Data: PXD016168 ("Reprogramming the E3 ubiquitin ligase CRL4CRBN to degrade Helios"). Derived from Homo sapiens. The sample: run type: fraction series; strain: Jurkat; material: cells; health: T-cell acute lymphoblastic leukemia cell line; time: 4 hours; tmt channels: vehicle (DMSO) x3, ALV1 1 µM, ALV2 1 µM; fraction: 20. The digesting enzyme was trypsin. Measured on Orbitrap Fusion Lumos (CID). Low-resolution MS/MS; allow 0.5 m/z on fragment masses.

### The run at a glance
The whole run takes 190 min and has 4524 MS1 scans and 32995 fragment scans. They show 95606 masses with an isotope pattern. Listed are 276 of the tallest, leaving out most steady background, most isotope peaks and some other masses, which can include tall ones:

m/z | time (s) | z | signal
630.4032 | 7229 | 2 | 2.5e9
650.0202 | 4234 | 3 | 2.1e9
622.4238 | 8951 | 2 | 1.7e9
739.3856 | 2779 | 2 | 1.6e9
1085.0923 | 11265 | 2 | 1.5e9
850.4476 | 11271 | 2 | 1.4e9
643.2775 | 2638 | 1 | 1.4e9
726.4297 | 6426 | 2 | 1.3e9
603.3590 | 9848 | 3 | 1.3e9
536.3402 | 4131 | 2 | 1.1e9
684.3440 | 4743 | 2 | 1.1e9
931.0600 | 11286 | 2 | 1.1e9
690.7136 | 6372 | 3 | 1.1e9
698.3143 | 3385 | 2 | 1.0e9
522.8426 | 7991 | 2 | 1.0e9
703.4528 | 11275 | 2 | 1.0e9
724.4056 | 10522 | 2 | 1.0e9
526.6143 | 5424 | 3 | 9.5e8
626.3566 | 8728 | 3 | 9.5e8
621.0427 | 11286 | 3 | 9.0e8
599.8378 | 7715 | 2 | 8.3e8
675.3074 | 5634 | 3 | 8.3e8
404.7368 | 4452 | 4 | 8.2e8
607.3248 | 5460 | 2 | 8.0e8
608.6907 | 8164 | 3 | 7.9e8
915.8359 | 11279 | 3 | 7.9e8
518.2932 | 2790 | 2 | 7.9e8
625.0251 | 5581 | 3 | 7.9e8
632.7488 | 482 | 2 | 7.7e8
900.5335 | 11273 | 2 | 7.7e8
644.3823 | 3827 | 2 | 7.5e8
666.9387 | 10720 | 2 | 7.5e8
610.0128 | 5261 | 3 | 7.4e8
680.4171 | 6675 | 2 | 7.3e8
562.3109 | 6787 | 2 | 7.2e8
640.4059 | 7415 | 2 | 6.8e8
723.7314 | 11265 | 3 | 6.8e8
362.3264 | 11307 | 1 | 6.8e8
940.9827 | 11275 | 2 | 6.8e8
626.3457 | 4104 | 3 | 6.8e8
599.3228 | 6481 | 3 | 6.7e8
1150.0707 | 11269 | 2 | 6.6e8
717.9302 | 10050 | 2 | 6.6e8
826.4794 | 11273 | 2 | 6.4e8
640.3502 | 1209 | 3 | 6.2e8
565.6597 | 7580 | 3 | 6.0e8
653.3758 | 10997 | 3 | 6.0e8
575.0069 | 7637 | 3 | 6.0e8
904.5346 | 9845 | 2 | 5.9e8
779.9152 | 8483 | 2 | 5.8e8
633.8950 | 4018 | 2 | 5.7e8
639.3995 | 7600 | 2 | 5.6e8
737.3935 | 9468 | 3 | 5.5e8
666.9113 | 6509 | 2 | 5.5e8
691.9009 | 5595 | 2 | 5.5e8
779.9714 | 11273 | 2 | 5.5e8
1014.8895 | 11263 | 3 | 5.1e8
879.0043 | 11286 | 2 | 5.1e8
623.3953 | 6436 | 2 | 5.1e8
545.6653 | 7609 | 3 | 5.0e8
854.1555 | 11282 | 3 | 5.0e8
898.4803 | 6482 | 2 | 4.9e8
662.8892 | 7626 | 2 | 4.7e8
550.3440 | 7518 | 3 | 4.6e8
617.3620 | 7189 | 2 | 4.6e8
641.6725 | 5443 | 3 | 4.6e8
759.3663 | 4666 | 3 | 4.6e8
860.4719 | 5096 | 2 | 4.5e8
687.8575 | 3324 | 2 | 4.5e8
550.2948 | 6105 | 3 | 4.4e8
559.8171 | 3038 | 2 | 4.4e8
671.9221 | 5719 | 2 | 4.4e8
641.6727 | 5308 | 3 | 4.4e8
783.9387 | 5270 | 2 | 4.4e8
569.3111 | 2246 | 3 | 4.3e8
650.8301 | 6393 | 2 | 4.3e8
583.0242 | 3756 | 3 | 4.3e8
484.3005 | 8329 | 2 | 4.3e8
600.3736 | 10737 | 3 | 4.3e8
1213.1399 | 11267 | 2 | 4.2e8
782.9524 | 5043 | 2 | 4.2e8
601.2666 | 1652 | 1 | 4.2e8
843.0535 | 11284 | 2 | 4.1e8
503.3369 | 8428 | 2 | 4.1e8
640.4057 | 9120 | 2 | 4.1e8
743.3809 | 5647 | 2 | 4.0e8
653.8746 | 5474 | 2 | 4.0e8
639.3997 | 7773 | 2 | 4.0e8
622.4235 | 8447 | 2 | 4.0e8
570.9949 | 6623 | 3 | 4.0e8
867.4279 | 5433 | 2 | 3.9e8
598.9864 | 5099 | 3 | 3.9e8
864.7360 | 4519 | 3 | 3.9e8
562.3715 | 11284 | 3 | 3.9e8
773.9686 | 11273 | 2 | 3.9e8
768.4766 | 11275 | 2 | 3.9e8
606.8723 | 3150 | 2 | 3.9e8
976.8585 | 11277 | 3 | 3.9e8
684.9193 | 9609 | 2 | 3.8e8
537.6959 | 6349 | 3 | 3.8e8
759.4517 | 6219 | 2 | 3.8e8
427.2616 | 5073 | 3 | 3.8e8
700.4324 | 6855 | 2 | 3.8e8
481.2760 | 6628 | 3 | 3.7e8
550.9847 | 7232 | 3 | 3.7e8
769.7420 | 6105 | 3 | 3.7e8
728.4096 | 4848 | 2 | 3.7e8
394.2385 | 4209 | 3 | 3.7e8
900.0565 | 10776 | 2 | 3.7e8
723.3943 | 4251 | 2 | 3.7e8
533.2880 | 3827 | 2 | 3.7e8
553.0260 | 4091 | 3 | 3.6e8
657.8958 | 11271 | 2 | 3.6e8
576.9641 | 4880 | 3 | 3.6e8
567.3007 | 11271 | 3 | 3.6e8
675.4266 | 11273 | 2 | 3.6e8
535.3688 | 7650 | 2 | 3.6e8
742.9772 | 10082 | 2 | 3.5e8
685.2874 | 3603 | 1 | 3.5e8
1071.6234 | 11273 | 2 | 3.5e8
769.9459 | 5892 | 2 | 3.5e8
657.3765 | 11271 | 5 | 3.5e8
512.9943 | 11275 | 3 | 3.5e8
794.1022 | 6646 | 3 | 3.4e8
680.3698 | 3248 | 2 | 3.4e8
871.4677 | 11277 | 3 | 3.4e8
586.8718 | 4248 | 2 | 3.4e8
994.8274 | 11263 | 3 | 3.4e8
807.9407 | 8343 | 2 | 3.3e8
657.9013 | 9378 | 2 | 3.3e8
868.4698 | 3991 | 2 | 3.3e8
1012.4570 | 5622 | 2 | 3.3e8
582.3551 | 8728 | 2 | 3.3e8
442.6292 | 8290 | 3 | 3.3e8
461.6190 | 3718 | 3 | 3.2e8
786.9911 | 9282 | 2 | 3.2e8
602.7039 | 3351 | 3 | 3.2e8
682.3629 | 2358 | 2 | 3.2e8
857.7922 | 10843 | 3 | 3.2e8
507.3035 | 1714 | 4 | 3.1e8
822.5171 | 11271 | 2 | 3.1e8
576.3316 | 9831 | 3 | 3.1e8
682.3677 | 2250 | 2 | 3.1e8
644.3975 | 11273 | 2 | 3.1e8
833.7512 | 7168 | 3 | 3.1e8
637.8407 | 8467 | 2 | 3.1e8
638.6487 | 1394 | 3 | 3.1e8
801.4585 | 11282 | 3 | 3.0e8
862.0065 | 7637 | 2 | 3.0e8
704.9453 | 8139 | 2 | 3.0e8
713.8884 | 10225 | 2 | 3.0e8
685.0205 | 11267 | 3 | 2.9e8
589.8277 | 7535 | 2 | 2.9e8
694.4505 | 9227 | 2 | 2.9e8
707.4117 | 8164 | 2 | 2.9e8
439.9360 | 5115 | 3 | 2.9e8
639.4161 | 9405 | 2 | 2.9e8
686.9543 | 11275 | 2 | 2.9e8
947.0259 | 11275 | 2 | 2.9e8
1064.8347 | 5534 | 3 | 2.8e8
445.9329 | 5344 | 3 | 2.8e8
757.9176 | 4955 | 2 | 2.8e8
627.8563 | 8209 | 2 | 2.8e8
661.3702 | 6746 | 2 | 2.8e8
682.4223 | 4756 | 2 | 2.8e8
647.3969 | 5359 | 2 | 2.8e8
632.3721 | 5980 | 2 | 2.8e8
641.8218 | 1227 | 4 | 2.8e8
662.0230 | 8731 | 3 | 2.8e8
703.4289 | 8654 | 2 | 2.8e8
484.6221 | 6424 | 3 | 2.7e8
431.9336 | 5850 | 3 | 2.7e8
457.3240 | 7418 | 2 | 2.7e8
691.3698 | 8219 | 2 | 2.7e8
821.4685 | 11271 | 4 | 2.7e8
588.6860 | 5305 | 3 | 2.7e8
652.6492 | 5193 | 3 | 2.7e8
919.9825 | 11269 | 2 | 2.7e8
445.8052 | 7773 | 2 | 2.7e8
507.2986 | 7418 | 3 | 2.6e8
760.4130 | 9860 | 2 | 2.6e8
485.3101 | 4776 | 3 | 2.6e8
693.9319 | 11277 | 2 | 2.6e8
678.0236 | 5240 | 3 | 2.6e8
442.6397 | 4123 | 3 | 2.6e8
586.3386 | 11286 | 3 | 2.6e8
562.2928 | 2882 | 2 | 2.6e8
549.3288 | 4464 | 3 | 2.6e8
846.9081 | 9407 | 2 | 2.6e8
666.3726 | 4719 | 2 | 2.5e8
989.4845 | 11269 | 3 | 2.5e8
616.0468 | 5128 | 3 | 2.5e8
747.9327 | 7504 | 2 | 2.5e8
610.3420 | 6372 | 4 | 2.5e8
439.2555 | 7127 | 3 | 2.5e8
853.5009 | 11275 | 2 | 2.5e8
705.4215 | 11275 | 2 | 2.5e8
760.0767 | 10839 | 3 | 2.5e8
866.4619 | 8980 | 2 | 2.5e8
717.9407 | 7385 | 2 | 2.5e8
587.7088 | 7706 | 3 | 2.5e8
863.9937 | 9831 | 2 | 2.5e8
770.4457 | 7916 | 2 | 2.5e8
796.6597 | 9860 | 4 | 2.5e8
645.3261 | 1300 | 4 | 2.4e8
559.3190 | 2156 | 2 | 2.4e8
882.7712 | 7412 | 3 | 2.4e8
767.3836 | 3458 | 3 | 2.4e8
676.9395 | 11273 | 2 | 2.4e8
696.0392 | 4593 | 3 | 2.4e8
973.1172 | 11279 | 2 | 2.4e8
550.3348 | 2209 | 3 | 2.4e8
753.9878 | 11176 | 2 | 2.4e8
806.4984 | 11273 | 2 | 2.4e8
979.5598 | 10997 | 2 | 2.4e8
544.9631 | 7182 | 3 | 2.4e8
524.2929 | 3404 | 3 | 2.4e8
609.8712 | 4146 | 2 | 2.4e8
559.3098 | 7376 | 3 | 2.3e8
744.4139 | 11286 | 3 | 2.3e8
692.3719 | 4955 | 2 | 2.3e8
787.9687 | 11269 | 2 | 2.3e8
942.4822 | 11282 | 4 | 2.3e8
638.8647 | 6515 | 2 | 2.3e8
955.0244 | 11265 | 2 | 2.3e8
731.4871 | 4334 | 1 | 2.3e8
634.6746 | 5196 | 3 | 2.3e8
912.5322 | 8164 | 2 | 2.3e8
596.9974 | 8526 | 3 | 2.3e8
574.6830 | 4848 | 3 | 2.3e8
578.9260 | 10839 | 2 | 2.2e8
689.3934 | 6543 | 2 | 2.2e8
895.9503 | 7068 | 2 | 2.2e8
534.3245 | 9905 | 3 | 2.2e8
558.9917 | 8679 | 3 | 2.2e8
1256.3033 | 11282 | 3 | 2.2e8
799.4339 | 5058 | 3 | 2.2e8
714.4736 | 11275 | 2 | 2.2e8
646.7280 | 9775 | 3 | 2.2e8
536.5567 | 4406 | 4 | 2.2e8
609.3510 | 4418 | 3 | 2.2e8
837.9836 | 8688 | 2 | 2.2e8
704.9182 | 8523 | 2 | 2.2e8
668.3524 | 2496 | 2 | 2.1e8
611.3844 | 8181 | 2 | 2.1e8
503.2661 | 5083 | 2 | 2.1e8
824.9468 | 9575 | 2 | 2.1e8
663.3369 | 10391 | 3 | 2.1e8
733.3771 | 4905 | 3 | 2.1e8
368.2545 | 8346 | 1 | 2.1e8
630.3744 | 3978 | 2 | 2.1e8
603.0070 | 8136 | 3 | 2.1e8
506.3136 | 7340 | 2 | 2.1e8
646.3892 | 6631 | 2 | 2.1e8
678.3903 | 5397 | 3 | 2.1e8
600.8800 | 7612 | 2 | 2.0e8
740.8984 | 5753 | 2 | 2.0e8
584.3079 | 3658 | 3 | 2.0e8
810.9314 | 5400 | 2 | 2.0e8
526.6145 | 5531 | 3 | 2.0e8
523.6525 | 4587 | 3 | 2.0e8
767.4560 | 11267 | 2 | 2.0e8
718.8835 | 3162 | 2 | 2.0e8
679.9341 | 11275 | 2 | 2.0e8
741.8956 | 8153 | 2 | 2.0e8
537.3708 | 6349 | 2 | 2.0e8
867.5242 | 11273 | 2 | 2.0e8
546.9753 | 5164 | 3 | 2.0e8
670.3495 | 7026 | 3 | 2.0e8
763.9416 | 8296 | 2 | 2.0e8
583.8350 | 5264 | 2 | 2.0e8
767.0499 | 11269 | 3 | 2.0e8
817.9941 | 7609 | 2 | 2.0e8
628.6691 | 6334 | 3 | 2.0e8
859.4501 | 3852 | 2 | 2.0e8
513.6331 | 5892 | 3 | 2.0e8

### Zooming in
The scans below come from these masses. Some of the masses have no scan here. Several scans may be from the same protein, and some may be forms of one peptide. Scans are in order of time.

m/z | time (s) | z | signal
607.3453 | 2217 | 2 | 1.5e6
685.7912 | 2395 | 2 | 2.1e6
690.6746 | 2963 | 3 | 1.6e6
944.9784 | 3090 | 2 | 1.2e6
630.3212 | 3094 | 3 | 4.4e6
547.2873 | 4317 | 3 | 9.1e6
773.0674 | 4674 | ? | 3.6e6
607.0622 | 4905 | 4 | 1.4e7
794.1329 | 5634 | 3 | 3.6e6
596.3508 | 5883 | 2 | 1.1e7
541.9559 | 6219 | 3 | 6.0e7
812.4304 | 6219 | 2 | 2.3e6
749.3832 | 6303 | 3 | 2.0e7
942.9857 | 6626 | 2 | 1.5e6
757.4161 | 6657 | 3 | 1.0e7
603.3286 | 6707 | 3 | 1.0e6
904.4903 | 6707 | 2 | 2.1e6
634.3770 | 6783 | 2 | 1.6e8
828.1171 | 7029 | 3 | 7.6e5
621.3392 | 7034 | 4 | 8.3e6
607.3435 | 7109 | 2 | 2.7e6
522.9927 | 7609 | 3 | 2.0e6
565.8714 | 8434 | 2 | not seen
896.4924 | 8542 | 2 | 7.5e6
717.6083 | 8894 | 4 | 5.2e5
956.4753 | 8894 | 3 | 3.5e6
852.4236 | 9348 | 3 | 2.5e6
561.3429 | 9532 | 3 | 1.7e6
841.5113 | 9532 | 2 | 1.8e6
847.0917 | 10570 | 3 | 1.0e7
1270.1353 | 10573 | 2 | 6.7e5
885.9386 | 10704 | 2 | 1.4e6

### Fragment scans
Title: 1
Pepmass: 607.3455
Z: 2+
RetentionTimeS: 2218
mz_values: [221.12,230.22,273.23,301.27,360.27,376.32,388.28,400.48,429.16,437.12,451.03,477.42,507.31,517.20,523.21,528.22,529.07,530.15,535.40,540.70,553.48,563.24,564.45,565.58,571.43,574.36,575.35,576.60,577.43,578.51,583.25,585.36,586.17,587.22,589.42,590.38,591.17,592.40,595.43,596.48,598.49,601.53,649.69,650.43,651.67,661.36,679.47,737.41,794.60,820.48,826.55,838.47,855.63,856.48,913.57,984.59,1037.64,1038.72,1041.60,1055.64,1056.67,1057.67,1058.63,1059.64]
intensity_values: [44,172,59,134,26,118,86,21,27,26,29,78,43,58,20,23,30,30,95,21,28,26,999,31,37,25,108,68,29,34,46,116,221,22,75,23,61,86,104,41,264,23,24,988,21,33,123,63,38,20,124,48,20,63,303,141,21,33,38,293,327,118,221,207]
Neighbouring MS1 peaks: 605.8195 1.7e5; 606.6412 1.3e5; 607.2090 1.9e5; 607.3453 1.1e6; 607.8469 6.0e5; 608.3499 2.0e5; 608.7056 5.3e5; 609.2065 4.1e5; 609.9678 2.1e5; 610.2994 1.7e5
What each peak is:
  376.32 y1
  477.42 y2
  564.45 y3
  679.47 y4
  826.55 y5
  913.57 y6
  301.27 b1
  388.28 b2
  535.40 b3
  650.43 b4
  737.41 b5
  838.47 b6
  661.36 y4-H2O
  820.48 b6-H2O
  273.23 a1
  360.27 a2
  507.31 a3
  598.49 precursor-H2O^2+
  565.58 y3 13C
Match: (+229.16)-ASFDSTK(+229.16) (prob. 99%)

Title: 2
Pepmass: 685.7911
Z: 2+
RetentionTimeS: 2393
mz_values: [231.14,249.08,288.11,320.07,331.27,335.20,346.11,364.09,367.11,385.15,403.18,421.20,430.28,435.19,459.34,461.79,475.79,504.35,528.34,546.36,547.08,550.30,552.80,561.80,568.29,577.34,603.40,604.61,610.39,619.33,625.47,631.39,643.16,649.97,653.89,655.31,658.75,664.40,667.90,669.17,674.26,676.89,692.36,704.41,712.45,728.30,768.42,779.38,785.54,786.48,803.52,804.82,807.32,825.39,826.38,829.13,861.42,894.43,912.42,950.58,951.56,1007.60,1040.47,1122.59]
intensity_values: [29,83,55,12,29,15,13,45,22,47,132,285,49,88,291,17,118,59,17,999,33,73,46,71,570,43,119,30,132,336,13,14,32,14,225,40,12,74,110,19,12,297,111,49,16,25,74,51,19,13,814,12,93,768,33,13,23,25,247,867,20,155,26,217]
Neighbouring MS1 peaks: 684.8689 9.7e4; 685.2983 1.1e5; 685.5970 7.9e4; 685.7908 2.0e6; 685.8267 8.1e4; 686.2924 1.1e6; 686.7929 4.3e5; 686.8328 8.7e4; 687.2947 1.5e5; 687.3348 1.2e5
What each peak is:
  249.08 y2
  364.09 y3
  421.20 y4
  568.29 y5
  728.30 y6
  825.39 y7
  912.42 y8
  1040.47 y9
  331.27 b1
  459.34 b2
  546.36 b3
  803.52 b5
  950.58 b6
  1007.60 b7
  1122.59 b8
  231.14 y2-H2O
  403.18 y4-H2O
  550.30 y5-H2O
  807.32 y7-H2O
  894.43 y8-H2O
  625.47 b4-H2O
  676.89 precursor-H2O^2+
  826.38 y7 13C
  951.56 b6 13C
Match: (+229.16)-TQSPC(+57.02)FGDDD (prob. 99%)

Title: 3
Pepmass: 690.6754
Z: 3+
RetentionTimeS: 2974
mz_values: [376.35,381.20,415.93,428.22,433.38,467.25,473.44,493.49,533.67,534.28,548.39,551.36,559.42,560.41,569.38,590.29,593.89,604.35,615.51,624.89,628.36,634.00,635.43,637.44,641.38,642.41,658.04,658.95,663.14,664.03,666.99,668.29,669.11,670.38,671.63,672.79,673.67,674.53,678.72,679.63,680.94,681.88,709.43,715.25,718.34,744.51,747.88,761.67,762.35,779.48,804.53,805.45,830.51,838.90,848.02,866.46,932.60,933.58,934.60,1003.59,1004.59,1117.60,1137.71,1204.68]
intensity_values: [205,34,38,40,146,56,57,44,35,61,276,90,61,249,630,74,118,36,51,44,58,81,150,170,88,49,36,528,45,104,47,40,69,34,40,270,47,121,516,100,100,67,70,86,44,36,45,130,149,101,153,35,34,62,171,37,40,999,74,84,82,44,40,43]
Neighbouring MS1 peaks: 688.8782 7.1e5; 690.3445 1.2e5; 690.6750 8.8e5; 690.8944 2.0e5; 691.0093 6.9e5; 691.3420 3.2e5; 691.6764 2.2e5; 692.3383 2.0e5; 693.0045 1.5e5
What each peak is: -
Match: not identified

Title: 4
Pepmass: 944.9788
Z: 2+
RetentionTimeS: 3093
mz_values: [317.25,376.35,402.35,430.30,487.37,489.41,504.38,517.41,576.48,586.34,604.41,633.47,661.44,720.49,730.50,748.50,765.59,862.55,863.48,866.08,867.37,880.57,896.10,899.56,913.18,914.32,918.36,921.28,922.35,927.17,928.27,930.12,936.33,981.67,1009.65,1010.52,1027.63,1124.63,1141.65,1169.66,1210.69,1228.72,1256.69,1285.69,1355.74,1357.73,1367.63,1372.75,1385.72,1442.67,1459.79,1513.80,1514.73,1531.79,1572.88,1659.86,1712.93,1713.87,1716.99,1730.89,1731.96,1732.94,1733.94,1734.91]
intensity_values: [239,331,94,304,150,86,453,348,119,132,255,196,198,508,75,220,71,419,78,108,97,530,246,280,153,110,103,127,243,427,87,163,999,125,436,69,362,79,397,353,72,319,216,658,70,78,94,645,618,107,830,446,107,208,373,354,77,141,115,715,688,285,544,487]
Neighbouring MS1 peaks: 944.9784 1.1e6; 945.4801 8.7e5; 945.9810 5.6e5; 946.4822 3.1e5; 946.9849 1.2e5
What each peak is:
  376.35 y1
  504.38 y2
  633.47 y3
  720.49 y4
  880.57 y5
  1027.63 y6
  1141.65 y7
  1228.72 y8
  1285.69 y9
  1372.75 y10
  1459.79 y11
  1572.88 y12
  317.25 b1
  430.30 b2
  517.41 b3
  604.41 b4
  661.44 b5
  748.50 b6
  862.55 b7
  1009.65 b8
  1169.66 b9
  1256.69 b10
  1385.72 b11
  1513.80 b12
  487.37 y2-NH3
  1124.63 y7-NH3
  1210.69 y8-H2O
  1355.74 y10-NH3
  1442.67 y11-NH3
  586.34 b4-H2O
  1367.63 b11-H2O
  402.35 a2
  489.41 a3
  576.48 a4
  981.67 a8
  1357.73 a11
  936.33 precursor-H2O^2+
  1514.73 b12 13C
Match: (+229.16)-SLSSGSNFC(+57.02)SEQK(+229.16) (prob. 99%)

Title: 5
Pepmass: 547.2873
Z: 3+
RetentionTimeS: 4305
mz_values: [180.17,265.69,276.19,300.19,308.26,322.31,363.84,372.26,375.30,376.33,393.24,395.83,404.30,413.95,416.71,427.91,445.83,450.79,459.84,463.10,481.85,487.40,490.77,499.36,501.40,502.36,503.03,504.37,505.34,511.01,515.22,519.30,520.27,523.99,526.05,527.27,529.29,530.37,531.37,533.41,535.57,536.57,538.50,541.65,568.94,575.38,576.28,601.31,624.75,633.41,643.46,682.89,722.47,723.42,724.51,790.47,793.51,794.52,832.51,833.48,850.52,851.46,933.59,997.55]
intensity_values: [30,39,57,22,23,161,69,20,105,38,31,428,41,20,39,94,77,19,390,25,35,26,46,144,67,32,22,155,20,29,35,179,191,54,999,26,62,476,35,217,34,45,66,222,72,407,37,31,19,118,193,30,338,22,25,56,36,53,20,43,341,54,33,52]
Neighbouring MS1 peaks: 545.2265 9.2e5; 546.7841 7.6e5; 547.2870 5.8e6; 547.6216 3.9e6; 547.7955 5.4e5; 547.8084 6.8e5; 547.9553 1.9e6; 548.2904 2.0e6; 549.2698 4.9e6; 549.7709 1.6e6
What each peak is:
  276.19 y2
  375.30 y3
  504.37 y4
  575.38 y5
  722.47 y6
  850.52 y7
  997.55 y8
  499.36 y8^2+
  393.24 b1
  530.37 b2
  265.69 b2^2+
  643.46 b3
  322.31 b3^2+
  790.47 b4
  395.83 b4^2+
  459.84 b5^2+
  533.41 b6^2+
  568.94 b7^2+
  633.41 b8^2+
  682.89 b9^2+
  832.51 y7-H2O
  833.48 y7-NH3
  541.65 precursor-H2O^3+
  376.33 y3 13C
  505.34 y4 13C
  531.37 b2 13C
  576.28 y5 13C
  723.42 y6 13C
  851.46 y7 13C
Match: (+229.16)-YHLM(+15.99)QFAEVTR (prob. 99%)

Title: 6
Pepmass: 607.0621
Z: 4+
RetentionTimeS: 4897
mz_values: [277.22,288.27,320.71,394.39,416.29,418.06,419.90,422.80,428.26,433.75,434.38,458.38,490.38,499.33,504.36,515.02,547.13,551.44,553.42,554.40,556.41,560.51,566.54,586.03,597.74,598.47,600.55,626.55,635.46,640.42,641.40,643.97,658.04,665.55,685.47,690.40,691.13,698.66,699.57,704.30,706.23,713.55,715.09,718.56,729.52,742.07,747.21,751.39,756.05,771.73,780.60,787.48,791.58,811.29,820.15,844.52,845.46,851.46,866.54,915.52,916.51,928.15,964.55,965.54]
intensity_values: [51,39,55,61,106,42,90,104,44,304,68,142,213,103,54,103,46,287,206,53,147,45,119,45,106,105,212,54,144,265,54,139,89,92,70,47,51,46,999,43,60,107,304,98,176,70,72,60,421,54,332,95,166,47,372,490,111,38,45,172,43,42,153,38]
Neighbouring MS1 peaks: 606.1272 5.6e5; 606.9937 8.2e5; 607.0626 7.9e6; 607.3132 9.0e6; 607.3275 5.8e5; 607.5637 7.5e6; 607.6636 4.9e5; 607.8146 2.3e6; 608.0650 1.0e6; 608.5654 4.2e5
What each peak is:
  288.27 y2
  416.29 y3
  553.42 y4
  277.22 y4^2+
  640.42 y5
  320.71 y5^2+
  787.48 y6
  394.39 y6^2+
  844.52 y7
  422.80 y7^2+
  915.52 y8
  458.38 y8^2+
  515.02 y9^2+
  658.04 y12^2+
  715.09 y13^2+
  780.60 y14^2+
  566.54 y15^3+
  600.55 b3
  729.52 b4
  866.54 b5
  433.75 b5^2+
  499.33 b6^2+
  556.41 b7^2+
  635.46 b9^2+
  699.57 b10^2+
  756.05 b11^2+
  791.58 b12^2+
  820.15 b13^2+
  713.55 b17^3+
  554.40 y4 13C
  641.40 y5 13C
  845.46 y7 13C
  916.51 y8 13C
Match: (+229.16)-QLEEHMNTGQLAGFSHQIR (prob. 99%)

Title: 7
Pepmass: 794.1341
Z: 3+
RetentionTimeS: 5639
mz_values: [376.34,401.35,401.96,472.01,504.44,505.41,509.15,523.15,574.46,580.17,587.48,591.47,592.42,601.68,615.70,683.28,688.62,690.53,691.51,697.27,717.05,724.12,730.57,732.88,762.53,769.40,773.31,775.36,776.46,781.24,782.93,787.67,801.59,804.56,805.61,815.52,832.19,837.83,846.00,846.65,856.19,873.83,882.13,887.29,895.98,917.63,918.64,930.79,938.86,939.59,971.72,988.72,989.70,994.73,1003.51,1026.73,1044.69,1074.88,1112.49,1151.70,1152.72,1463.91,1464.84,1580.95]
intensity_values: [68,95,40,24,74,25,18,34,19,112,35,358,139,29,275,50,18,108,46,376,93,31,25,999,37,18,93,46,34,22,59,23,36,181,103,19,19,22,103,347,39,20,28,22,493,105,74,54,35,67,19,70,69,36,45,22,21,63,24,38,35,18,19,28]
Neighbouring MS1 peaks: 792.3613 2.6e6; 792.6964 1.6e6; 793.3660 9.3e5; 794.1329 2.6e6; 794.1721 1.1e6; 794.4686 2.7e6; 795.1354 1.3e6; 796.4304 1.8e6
What each peak is:
  376.34 y1
  504.44 y2
  591.47 y3
  690.53 y4
  804.56 y5
  917.63 y6
  988.72 y7
  1151.70 y8
  587.48 b1
  801.59 b3
  401.35 b3^2+
  1044.69 b6
  523.15 b6^2+
  580.17 b7^2+
  615.70 b8^2+
  697.27 b9^2+
  1463.91 b10
  732.88 b10^2+
  846.00 b12^2+
  895.98 b13^2+
  1026.73 b6-H2O
  505.41 y2 13C
  592.42 y3 13C
  691.51 y4 13C
  805.61 y5 13C
  918.64 y6 13C
  1152.72 y8 13C
  1464.84 b10 13C
Match: (+229.16)-K(+229.16)VDGSVNAYAINVSQK(+229.16) (prob. 99%)

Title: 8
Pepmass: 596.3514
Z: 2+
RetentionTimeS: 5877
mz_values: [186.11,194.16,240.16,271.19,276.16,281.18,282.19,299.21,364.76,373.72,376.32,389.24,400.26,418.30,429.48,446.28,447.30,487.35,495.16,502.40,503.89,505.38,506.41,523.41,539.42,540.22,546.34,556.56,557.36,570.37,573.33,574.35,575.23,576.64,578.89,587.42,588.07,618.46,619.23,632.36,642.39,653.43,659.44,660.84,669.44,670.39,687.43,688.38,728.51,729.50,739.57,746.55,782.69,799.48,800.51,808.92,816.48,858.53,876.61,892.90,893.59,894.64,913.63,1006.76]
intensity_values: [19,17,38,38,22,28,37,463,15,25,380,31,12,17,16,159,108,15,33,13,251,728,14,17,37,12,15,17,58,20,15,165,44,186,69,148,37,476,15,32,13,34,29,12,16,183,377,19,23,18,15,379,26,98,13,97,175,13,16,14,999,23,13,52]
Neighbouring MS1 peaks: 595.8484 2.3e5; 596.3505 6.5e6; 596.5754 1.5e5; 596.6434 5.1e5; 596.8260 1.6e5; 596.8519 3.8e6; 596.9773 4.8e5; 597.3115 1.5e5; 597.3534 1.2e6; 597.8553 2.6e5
What each peak is: -
Match: no confident match

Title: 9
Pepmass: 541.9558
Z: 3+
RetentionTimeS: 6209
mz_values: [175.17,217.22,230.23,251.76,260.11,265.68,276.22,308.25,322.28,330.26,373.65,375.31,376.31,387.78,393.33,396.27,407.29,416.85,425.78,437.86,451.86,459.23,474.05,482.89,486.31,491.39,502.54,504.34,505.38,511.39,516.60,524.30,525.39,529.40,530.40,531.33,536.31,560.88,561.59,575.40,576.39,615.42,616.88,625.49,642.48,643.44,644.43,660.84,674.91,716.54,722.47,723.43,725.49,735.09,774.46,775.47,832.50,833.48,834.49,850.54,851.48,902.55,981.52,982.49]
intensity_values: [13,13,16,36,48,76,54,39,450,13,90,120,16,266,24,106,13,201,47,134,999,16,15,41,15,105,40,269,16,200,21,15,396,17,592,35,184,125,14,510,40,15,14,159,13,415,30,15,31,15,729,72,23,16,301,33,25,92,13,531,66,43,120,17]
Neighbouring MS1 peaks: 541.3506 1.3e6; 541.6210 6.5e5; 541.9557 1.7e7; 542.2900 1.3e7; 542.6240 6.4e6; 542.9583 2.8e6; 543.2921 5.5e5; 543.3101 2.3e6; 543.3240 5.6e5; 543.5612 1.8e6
Compared with scan 5, this peptide measures about 15.99 Da lighter. Recurring here: scan 5's b3, b3^2+, y2, y3, y4, y5, y6 and y7. Moved by the same mass, divided by the ion's charge: scan 5's b4 to 774.46, b4^2+ to 387.78, b5^2+ to 451.86, b6^2+ to 525.39, b7^2+ to 560.88.
What each peak is:
  276.22 y2
  375.31 y3
  504.34 y4
  575.40 y5
  722.47 y6
  850.54 y7
  425.78 y7^2+
  981.52 y8
  491.39 y8^2+
  393.33 b1
  530.40 b2
  265.68 b2^2+
  643.44 b3
  322.28 b3^2+
  774.46 b4
  387.78 b4^2+
  902.55 b5
  451.86 b5^2+
  525.39 b6^2+
  560.88 b7^2+
  674.91 b9^2+
  725.49 b10^2+
  832.50 y7-H2O
  833.48 y7-NH3
  416.85 y7-H2O^2+
  625.49 b8^2+ or b3-H2O
  536.31 precursor-H2O^3+
  376.31 y3 13C
  505.38 y4 13C
  531.33 b2 13C
  576.39 y5 13C
  644.43 b3 13C
  723.43 y6 13C
  775.47 b4 13C
  834.49 y7-NH3 13C
  851.48 y7 13C
  982.49 y8 13C
Match: (+229.16)-YHLMQFAEVTR (prob. 99%)

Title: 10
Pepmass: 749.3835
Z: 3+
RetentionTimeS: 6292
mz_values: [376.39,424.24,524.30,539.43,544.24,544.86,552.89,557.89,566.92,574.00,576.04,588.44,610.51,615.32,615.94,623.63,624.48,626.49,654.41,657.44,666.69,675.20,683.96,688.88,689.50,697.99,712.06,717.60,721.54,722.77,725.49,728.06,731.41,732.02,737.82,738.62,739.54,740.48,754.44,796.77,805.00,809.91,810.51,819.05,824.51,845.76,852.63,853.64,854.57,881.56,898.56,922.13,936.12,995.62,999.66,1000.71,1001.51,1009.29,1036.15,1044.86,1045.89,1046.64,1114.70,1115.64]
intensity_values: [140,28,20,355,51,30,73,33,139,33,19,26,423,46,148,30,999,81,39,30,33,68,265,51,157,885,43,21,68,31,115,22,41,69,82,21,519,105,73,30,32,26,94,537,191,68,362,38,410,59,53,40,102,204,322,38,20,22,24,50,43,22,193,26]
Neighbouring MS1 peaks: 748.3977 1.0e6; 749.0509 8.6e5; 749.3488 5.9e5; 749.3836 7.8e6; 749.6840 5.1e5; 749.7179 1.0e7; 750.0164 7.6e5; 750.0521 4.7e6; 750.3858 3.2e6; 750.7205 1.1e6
What each peak is:
  376.39 y1
  539.43 y2
  610.51 y3
  739.54 y4
  852.63 y5
  999.66 y6
  1114.70 y7
  712.06 y10^2+
  654.41 b3
  725.49 b4
  824.51 b5
  881.56 b6
  995.62 b7
  566.92 b8^2+
  624.48 b9^2+
  697.99 b10^2+
  754.44 b11^2+
  819.05 b12^2+
  854.57 b13^2+
  936.12 b14^2+
  721.54 y4-H2O
  626.49 y8^2+ or a3
  740.48 y4 13C
  853.64 y5 13C
  1000.71 y6 13C
Match: (+229.16)-C(+57.02)TYAVGNHDFIEAYK(+229.16) (prob. 99%)

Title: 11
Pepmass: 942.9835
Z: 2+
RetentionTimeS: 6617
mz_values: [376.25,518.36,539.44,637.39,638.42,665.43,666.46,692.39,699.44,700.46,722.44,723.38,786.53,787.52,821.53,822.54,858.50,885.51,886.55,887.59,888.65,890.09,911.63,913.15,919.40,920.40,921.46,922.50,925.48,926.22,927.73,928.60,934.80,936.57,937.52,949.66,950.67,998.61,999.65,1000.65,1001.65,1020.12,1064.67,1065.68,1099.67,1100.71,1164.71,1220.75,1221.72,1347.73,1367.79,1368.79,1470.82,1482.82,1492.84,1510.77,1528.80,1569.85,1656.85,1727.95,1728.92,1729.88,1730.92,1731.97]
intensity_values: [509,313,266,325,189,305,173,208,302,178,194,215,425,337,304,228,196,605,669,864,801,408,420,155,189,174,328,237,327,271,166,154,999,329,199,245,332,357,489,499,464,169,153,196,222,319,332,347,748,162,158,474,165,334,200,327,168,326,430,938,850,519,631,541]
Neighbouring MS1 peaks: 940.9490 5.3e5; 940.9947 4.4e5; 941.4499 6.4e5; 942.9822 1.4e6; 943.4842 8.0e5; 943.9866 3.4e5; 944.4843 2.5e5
What each peak is:
  539.44 y2
  699.44 y3
  786.53 y4
  887.59 y5
  1000.65 y6
  1220.75 y8
  1367.79 y9
  518.36 b3
  665.43 b4
  722.44 b5
  885.51 b6
  998.61 b7
  1099.67 b8
  1492.84 b11-NH3
  376.25 a2 or y1
  666.46 b4 13C
  700.46 y3 13C
Match: (+229.16)-SSNFGYITSC(+57.02)YK(+229.16) (prob. 99%)

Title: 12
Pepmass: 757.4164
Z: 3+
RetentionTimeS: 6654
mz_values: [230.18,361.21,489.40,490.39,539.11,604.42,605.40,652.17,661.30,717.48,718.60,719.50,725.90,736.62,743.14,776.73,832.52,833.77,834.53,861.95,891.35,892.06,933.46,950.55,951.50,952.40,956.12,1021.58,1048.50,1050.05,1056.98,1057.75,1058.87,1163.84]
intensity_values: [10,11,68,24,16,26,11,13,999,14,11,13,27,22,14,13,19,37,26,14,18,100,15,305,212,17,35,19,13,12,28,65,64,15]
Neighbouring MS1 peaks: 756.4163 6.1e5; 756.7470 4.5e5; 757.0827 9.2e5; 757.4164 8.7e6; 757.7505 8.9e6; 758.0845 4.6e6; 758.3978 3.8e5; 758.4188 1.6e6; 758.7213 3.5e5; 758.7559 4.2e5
What each peak is:
  489.40 y2
  604.42 y3
  661.30 y7^2+
  950.55 b7
  833.77 b11^2+
  490.39 y2 13C
  605.40 y3 13C
  951.50 b7 13C
Match: (+229.16)-MSTANTDPFK(+229.16)DDLK(+229.16) (prob. 99%)

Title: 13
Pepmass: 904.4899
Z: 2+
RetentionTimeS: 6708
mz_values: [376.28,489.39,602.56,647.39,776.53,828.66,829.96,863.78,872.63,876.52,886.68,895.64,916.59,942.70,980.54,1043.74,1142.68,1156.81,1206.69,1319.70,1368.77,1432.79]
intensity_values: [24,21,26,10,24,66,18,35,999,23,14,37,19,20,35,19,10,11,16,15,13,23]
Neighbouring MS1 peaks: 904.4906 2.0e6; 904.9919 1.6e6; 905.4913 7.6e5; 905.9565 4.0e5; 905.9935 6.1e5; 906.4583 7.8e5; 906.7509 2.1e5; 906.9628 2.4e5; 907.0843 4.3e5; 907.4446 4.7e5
What each peak is:
  376.28 y1
  489.39 y2
  602.56 y3
  828.66 y5
  942.70 y6
  1043.74 y7
  1156.81 y8
  980.54 b6
  1206.69 b8
  1319.70 b9
  1432.79 b10
  895.64 precursor-H2O^2+
Match: (+229.16)-DC(+57.02)M(+15.99)LTNPELLK(+229.16) (prob. 99%)

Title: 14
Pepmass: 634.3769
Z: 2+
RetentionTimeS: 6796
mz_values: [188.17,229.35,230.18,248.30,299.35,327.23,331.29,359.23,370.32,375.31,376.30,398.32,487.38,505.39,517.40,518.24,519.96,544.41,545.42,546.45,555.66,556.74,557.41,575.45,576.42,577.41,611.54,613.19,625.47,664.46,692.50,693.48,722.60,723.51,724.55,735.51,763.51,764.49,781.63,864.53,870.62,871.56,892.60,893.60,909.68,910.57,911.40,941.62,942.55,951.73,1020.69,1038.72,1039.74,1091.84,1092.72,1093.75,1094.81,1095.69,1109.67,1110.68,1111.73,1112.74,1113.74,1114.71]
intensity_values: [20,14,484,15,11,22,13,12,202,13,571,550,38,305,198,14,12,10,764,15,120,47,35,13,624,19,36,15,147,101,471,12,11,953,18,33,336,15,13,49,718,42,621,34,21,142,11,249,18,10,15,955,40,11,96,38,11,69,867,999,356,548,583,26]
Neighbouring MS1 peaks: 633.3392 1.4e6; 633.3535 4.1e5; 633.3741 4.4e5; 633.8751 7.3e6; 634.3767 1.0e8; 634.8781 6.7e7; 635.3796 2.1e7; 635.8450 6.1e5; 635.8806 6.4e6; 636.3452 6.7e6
What each peak is:
  376.30 y1
  505.39 y2
  576.42 y3
  723.51 y4
  870.62 y5
  941.62 y6
  327.23 b1
  398.32 b2
  545.42 b3
  692.50 b4
  763.51 b5
  892.60 b6
  487.38 y2-H2O
  370.32 a2
  517.40 a3
  664.46 a4
  735.51 a5
  864.53 a6
  625.47 precursor-H2O^2+
  546.45 b3 13C
  577.41 y3 13C
  693.48 b4 13C
  724.55 y4 13C
  764.49 b5 13C
  871.56 y5 13C
  893.60 b6 13C
  942.55 y6 13C
Match: (+229.16)-PAFFAEK(+229.16) (prob. 99%)

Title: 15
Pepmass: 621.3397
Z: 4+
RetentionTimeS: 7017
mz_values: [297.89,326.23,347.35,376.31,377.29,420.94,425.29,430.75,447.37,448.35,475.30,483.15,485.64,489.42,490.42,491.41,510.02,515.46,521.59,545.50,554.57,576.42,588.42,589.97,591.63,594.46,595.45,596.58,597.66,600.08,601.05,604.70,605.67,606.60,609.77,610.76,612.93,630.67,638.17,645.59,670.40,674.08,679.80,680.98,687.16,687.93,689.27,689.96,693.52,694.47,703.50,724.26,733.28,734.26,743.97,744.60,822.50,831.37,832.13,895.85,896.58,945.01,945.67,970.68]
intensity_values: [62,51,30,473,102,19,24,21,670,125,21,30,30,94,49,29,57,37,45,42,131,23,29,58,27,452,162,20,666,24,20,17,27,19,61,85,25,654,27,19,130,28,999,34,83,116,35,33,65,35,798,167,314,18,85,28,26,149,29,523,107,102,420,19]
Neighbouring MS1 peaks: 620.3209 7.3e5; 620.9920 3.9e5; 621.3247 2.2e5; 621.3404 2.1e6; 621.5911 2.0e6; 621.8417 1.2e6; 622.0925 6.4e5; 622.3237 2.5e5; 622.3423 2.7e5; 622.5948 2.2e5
What each peak is:
  376.31 y1
  447.37 y2
  594.46 y3
  693.52 y4
  822.50 y5
  733.28 b11^2+
  554.57 b13^3+
  895.85 b14^2+
  597.66 b14^3+
  945.01 b15^2+
  630.67 b15^3+
  679.80 b16^3+
  703.50 b17^3+
  576.42 y3-H2O
  687.93 y11-H2O^2+
  724.26 b11-H2O^2+ or b11-NH3^2+
  831.37 b13^2+ or b5-NH3
  377.29 y1 13C
  448.35 y2 13C
  595.45 y3 13C
  694.47 y4 13C
Match: (+229.16)-THDHQLESSLSPVEVFAK(+229.16) (prob. 99%)

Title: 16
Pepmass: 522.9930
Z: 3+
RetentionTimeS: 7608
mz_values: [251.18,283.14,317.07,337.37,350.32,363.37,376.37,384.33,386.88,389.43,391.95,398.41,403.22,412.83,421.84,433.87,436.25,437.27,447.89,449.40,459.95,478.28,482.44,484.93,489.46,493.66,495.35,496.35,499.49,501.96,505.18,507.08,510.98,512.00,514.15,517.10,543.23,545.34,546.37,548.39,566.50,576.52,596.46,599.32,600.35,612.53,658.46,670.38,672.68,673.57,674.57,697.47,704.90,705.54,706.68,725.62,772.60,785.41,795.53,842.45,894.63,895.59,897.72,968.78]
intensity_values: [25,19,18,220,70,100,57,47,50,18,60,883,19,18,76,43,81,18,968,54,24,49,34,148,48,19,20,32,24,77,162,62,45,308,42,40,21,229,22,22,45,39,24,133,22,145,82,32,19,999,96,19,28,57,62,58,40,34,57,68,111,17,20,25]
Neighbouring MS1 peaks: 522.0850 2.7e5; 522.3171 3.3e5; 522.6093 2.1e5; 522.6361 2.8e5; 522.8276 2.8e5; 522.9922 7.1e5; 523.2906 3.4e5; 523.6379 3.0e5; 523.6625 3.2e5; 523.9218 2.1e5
What each peak is:
  376.37 y1
  489.46 y2
  576.52 y3
  673.57 y4
  337.37 y4^2+
  772.60 y5
  386.88 y5^2+
  512.00 y7^2+
  545.34 b3
  658.46 b4
  795.53 b5
  398.41 b5^2+
  894.63 b6
  447.89 b6^2+
  496.35 b7^2+
  596.46 b9^2+
  546.37 b3 13C
  674.57 y4 13C
  895.59 b6 13C
Match: (+229.16)-SLDLHVPSLK(+229.16) (prob. 99%)

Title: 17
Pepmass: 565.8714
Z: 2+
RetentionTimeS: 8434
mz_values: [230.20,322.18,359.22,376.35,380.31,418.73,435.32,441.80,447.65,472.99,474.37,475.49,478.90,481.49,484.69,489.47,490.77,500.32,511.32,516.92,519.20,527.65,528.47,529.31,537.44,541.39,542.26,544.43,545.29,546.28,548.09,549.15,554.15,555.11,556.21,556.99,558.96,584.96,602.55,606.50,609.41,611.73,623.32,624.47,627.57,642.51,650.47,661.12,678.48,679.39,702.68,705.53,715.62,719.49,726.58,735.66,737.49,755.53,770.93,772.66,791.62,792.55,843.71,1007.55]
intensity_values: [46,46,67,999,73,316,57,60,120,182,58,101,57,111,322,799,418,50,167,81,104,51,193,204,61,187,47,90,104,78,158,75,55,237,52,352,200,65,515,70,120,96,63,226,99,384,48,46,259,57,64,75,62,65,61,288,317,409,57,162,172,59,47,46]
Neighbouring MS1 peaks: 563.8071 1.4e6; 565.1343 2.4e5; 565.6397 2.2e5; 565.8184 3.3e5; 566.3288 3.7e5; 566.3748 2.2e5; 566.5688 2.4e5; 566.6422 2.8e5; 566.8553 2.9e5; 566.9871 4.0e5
What each peak is:
  376.35 y1
  489.47 y2
  602.55 y3
  715.62 y4
  772.66 y5
  843.71 y6
  478.90 y7^2+
  359.22 b4
  529.31 b6
  642.51 b7
  755.53 b8
  511.32 b6-H2O
  624.47 b7-H2O
  737.49 b8-H2O
  556.99 precursor-H2O^2+
Match: SSIAGLLLK(+229.16) (prob. 99%)

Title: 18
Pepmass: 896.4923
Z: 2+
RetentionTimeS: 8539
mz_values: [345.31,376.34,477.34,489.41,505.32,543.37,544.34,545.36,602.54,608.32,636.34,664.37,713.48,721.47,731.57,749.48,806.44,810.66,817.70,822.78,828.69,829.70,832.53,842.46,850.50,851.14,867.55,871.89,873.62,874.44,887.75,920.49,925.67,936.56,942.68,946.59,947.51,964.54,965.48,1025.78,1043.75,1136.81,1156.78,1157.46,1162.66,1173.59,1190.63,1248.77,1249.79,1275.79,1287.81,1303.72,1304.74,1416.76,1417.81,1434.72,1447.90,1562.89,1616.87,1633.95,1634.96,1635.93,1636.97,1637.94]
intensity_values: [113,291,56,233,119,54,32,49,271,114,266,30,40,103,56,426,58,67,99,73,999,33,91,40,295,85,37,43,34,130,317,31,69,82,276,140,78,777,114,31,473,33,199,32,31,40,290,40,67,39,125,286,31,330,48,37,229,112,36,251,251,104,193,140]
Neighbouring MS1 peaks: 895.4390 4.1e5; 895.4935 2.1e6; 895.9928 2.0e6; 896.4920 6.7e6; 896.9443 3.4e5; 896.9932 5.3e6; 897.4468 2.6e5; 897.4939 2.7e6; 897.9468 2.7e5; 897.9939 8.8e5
Compared with scan 13, the neutral mass is about 16.00 Da lighter. The peaks in common include scan 13's y1, y2, y3, y5, y6, y7 and y8. Shifted by that mass: that scan's b6 to 964.54, b8 to 1190.63, b9 to 1303.72, b10 to 1416.76.
What each peak is:
  376.34 y1
  489.41 y2
  602.54 y3
  731.57 y4
  828.69 y5
  942.68 y6
  1043.75 y7
  1156.78 y8
  1287.81 y9
  1447.90 y10
  345.31 b1
  505.32 b2
  636.34 b3
  749.48 b4
  850.50 b5
  964.54 b6
  1190.63 b8
  1303.72 b9
  1416.76 b10
  713.48 y4-H2O
  810.66 y5-H2O
  925.67 y6-NH3
  1025.78 y7-H2O
  832.53 b5-H2O
  946.59 b6-H2O
  1173.59 b8-NH3
  477.34 a2
  608.32 a3
  721.47 a4
  936.56 a6
  1162.66 a8
  1275.79 a9
  887.75 precursor-H2O^2+
  829.70 y5 13C
  965.48 b6 13C
  1304.74 b9 13C
  1417.81 b10 13C
Match: (+229.16)-DC(+57.02)MLTNPELLK(+229.16) (prob. 99%)

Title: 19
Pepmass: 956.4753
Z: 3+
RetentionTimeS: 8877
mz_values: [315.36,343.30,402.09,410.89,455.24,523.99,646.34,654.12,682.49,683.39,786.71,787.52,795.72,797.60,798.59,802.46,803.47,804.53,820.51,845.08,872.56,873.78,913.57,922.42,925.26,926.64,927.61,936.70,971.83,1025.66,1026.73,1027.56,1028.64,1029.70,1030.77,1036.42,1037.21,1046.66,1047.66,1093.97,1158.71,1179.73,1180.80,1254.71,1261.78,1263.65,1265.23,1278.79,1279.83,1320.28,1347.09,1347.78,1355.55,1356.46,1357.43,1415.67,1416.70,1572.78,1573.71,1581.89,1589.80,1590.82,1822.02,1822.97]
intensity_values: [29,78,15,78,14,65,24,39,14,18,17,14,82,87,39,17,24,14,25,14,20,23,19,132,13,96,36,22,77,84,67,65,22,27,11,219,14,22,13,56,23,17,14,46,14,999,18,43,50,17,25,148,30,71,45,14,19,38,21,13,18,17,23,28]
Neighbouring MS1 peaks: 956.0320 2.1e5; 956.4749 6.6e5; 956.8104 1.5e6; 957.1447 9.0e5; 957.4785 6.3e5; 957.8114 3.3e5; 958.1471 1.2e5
What each peak is:
  820.51 y7
  410.89 y7^2+
  1046.66 y9
  523.99 y9^2+
  1589.80 y14
  795.72 y14^2+
  873.78 y16^2+
  922.42 y17^2+
  971.83 y18^2+
  1036.42 y19^2+
  343.30 b1
  682.49 b4
  797.60 b5
  926.64 b6
  1025.66 b7
  1179.73 b9
  1278.79 b10
  1822.02 b15
  1347.09 b23^2+
  803.47 y7-NH3
  1572.78 y14-NH3
  315.36 a1
  798.59 b5 13C
  804.53 y7-NH3 13C
  927.61 b6 13C
  1026.73 b7 13C
  1047.66 y9 13C
  1180.80 b9 13C
  1573.71 y14-NH3 13C
  1590.82 y14 13C
  1822.97 b15 13C
Match: (+229.16)-IPLEDEVPGVPGEMEPEPGYRGDR (prob. 99%)

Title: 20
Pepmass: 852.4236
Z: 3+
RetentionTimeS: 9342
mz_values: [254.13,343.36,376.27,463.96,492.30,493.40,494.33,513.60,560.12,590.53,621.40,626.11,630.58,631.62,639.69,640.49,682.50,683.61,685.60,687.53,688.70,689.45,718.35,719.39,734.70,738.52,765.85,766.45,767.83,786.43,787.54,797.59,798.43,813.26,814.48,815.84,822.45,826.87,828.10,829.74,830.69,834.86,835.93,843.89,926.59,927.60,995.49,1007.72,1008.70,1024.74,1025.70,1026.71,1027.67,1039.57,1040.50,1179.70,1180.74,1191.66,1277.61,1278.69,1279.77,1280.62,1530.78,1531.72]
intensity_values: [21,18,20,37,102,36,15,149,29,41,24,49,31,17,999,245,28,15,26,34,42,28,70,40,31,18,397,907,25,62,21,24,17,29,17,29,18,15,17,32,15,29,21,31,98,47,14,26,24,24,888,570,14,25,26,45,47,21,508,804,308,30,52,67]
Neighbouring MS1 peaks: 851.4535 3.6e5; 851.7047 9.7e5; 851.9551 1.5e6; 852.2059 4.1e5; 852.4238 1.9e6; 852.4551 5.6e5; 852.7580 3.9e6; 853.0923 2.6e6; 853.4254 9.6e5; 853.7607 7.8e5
Relative to scan 19, this peptide measures about 312.16 Da lighter. The peaks in common include that scan's b1, b4, b5, b6, b7, b9 and b10. Shifted by that mass, divided by the ion's charge: that scan's y14 to 1277.61 (y11 here), y17^2+ to 765.85 (y14^2+ here).
What each peak is:
  492.30 y4
  621.40 y5
  718.35 y6
  1277.61 y11
  1530.78 y14
  765.85 y14^2+
  343.36 b1
  682.50 b4
  797.59 b5
  926.59 b6
  1025.70 b7
  513.60 b7^2+
  1179.70 b9
  1278.69 b10
  639.69 y11^2+ or b10^2+
  493.40 y4 13C
  683.61 b4 13C
  719.39 y6 13C
  927.60 b6 13C
  1026.71 b7 13C
  1279.77 b10 13C
Match: (+229.16)-IPLEDEVPGVPGEM(+15.99)EPEPGYR (prob. 99%)

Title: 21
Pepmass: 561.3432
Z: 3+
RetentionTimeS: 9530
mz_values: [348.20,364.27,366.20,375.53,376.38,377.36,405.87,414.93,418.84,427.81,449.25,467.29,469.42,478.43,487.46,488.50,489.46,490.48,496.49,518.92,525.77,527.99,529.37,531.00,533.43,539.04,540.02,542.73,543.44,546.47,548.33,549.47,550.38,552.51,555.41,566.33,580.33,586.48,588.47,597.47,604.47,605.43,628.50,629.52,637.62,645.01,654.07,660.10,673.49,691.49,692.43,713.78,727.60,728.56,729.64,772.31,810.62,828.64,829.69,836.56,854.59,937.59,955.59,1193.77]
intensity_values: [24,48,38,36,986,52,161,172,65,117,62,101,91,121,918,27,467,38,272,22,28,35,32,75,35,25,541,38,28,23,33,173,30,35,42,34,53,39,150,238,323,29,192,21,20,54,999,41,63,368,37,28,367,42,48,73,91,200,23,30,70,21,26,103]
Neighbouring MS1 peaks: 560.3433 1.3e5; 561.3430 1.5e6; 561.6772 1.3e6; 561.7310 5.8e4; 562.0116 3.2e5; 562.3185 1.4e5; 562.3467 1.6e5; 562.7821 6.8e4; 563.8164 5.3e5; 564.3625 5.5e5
What each peak is:
  376.38 y1
  489.46 y2
  604.47 y3
  691.49 y4
  854.59 y5
  427.81 y5^2+
  955.59 y6
  478.43 y6^2+
  527.99 y7^2+
  529.37 b3
  628.50 b4
  727.60 b5
  828.64 b6
  414.93 b6^2+
  496.49 b7^2+
  540.02 b8^2+
  1193.77 b9
  597.47 b9^2+
  654.07 b10^2+
  586.48 y3-H2O
  673.49 y4-H2O
  836.56 y5-H2O
  937.59 y6-H2O
  469.42 y6-H2O^2+
  810.62 b6-H2O
  405.87 b6-H2O^2+
  487.46 b7-H2O^2+
  588.47 b9-H2O^2+
  377.36 y1 13C
  490.48 y2 13C
  605.43 y3 13C
  629.52 b4 13C
  692.43 y4 13C
  728.56 b5 13C
  829.69 b6 13C
Match: (+229.16)-SVLVVTYSDLK(+229.16) (prob. 99%)

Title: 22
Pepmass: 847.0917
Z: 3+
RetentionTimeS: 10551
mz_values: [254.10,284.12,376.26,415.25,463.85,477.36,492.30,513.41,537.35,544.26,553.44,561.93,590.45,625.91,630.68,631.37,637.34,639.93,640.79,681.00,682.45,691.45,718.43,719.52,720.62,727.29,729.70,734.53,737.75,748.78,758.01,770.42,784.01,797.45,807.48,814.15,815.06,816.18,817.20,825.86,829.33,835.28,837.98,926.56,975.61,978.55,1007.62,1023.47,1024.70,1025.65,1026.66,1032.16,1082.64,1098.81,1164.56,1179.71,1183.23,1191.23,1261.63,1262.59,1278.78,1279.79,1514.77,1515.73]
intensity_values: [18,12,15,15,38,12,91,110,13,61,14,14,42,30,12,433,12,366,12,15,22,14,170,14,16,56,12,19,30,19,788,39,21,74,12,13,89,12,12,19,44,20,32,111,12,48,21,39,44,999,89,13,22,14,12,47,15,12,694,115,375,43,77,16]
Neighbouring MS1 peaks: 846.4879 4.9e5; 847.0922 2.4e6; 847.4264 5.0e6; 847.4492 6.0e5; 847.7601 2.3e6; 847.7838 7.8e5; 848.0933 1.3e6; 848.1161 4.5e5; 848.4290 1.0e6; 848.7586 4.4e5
Compared with scan 20, the neutral mass is about 16.00 Da lighter. Recurring here: that scan's b5, b6, b7, b7^2+, b9, b10, y4 and y6. Shifted by that mass, divided by the ion's charge: that scan's y11 to 1261.63, y14 to 1514.77, y14^2+ to 758.01.
What each peak is:
  492.30 y4
  718.43 y6
  978.55 y8
  1164.56 y10
  1261.63 y11
  631.37 y11^2+
  1514.77 y14
  758.01 y14^2+
  682.45 b4
  797.45 b5
  926.56 b6
  463.85 b6^2+
  1025.65 b7
  513.41 b7^2+
  1179.71 b9
  590.45 b9^2+
  1278.78 b10
  639.93 b10^2+
  1024.70 b17^2+
  1007.62 b7-H2O
  837.98 b14-H2O^2+
  719.52 y6 13C
  1026.66 b7 13C
  1262.59 y11 13C
  1279.79 b10 13C
  1515.73 y14 13C
Match: (+229.16)-IPLEDEVPGVPGEMEPEPGYR (prob. 99%)

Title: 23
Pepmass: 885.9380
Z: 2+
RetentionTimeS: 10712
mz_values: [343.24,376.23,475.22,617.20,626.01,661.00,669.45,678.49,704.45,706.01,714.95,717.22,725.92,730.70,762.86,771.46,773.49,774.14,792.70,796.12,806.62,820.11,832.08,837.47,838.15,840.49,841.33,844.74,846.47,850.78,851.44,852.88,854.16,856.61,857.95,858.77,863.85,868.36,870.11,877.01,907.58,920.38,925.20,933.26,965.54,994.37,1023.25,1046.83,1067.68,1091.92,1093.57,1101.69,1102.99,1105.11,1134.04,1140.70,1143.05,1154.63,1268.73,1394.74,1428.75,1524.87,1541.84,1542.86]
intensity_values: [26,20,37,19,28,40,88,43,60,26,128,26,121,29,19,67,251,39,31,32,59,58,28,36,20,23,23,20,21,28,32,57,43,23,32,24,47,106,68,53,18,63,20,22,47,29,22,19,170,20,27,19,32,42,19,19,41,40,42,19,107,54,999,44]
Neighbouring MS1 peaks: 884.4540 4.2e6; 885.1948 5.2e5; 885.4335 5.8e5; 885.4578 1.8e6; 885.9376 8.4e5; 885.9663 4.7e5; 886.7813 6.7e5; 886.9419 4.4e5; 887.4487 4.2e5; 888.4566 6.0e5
What each peak is:
  343.24 y3
  704.45 y6
  851.44 y7
  965.54 y8
  1093.57 y9
  1394.74 y12
  678.49 b4
  806.62 b5
  1067.68 b7
  1154.63 b8
  1268.73 b9
  1428.75 b10
  1541.84 b11
  1524.87 b11-NH3
  877.01 precursor-H2O^2+
  1542.86 b11 13C
Match: (+229.16)-FTSLQNFSNC(+57.02)LPN (prob. 99%)

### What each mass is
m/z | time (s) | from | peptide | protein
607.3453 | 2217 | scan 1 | (+229.16)-ASFDSTK(+229.16) | SNRNP27
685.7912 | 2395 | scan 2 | (+229.16)-TQSPC(+57.02)FGDDD | SCRN1
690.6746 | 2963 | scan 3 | no label | -
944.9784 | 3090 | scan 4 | (+229.16)-SLSSGSNFC(+57.02)SEQK(+229.16) | MBD4
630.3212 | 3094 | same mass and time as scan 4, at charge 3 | (+229.16)-SLSSGSNFC(+57.02)SEQK(+229.16) | MBD4
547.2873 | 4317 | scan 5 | (+229.16)-YHLM(+15.99)QFAEVTR | PCID2
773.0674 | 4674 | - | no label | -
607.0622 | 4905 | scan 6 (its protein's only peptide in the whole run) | (+229.16)-QLEEHMNTGQLAGFSHQIR | KNTC1 (rests on one peptide)
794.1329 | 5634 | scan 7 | (+229.16)-K(+229.16)VDGSVNAYAINVSQK(+229.16) | SNRNP27
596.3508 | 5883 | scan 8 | no label | -
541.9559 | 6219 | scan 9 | (+229.16)-YHLMQFAEVTR | PCID2
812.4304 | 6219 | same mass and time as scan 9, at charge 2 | (+229.16)-YHLMQFAEVTR | PCID2
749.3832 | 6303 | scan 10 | (+229.16)-C(+57.02)TYAVGNHDFIEAYK(+229.16) | PCID2
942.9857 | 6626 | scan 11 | (+229.16)-SSNFGYITSC(+57.02)YK(+229.16) | PAN3
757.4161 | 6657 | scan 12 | (+229.16)-MSTANTDPFK(+229.16)DDLK(+229.16) | TUBGCP2
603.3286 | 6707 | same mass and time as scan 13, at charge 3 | (+229.16)-DC(+57.02)M(+15.99)LTNPELLK(+229.16) | TUBGCP2
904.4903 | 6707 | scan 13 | (+229.16)-DC(+57.02)M(+15.99)LTNPELLK(+229.16) | TUBGCP2
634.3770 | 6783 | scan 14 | (+229.16)-PAFFAEK(+229.16) | ANXA1
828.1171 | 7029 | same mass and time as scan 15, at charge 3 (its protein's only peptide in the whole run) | (+229.16)-THDHQLESSLSPVEVFAK(+229.16) | DSN1 (rests on one peptide)
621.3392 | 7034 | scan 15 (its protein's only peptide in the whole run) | (+229.16)-THDHQLESSLSPVEVFAK(+229.16) | DSN1 (rests on one peptide)
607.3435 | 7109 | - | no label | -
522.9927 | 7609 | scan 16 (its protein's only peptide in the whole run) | (+229.16)-SLDLHVPSLK(+229.16) | RTEL1 (rests on one peptide)
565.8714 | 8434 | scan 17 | SSIAGLLLK(+229.16) | PLEC
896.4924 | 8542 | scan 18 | (+229.16)-DC(+57.02)MLTNPELLK(+229.16) | TUBGCP2
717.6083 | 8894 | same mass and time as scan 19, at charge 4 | (+229.16)-IPLEDEVPGVPGEMEPEPGYRGDR | CHD3
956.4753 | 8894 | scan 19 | (+229.16)-IPLEDEVPGVPGEMEPEPGYRGDR | CHD3
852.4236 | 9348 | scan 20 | (+229.16)-IPLEDEVPGVPGEM(+15.99)EPEPGYR | CHD3
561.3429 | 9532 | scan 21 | (+229.16)-SVLVVTYSDLK(+229.16) | PAN3
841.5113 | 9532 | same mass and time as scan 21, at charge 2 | (+229.16)-SVLVVTYSDLK(+229.16) | PAN3
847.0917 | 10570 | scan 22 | (+229.16)-IPLEDEVPGVPGEMEPEPGYR | CHD3
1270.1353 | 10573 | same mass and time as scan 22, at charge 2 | (+229.16)-IPLEDEVPGVPGEMEPEPGYR | CHD3
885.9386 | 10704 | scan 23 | (+229.16)-FTSLQNFSNC(+57.02)LPN | CDC27

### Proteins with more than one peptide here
- Scans 1 and 7: 2 peptides of U4/U6.U5 small nuclear ribonucleoprotein 27 kDa protein (SNRNP27, Q8WVK2). These scans cover residues 110-116 and 119-134 of its 155 residues.
- Scans 5, 9 and 10: 2 peptides of PCI domain-containing protein 2 (PCID2, Q5JVF3). These scans cover residues 68-82 and 274-284 of its 399 residues.
- Scans 11 and 21: 2 peptides of PAN2-PAN3 deadenylation complex subunit PAN3 (PAN3, Q58A45). These scans cover residues 497-508 and 859-869 of its 887 residues.
- Scans 12, 13 and 18: 2 peptides of Gamma-tubulin complex component 2 (TUBGCP2, Q9BSJ2). These scans cover residues 561-574 and 736-746 of its 902 residues.
- Scans 19, 20 and 22: 2 peptides of Chromodomain-helicase-DNA-binding protein 3 (CHD3, Q12873). These scans cover residues 1615-1638 of its 2000 residues.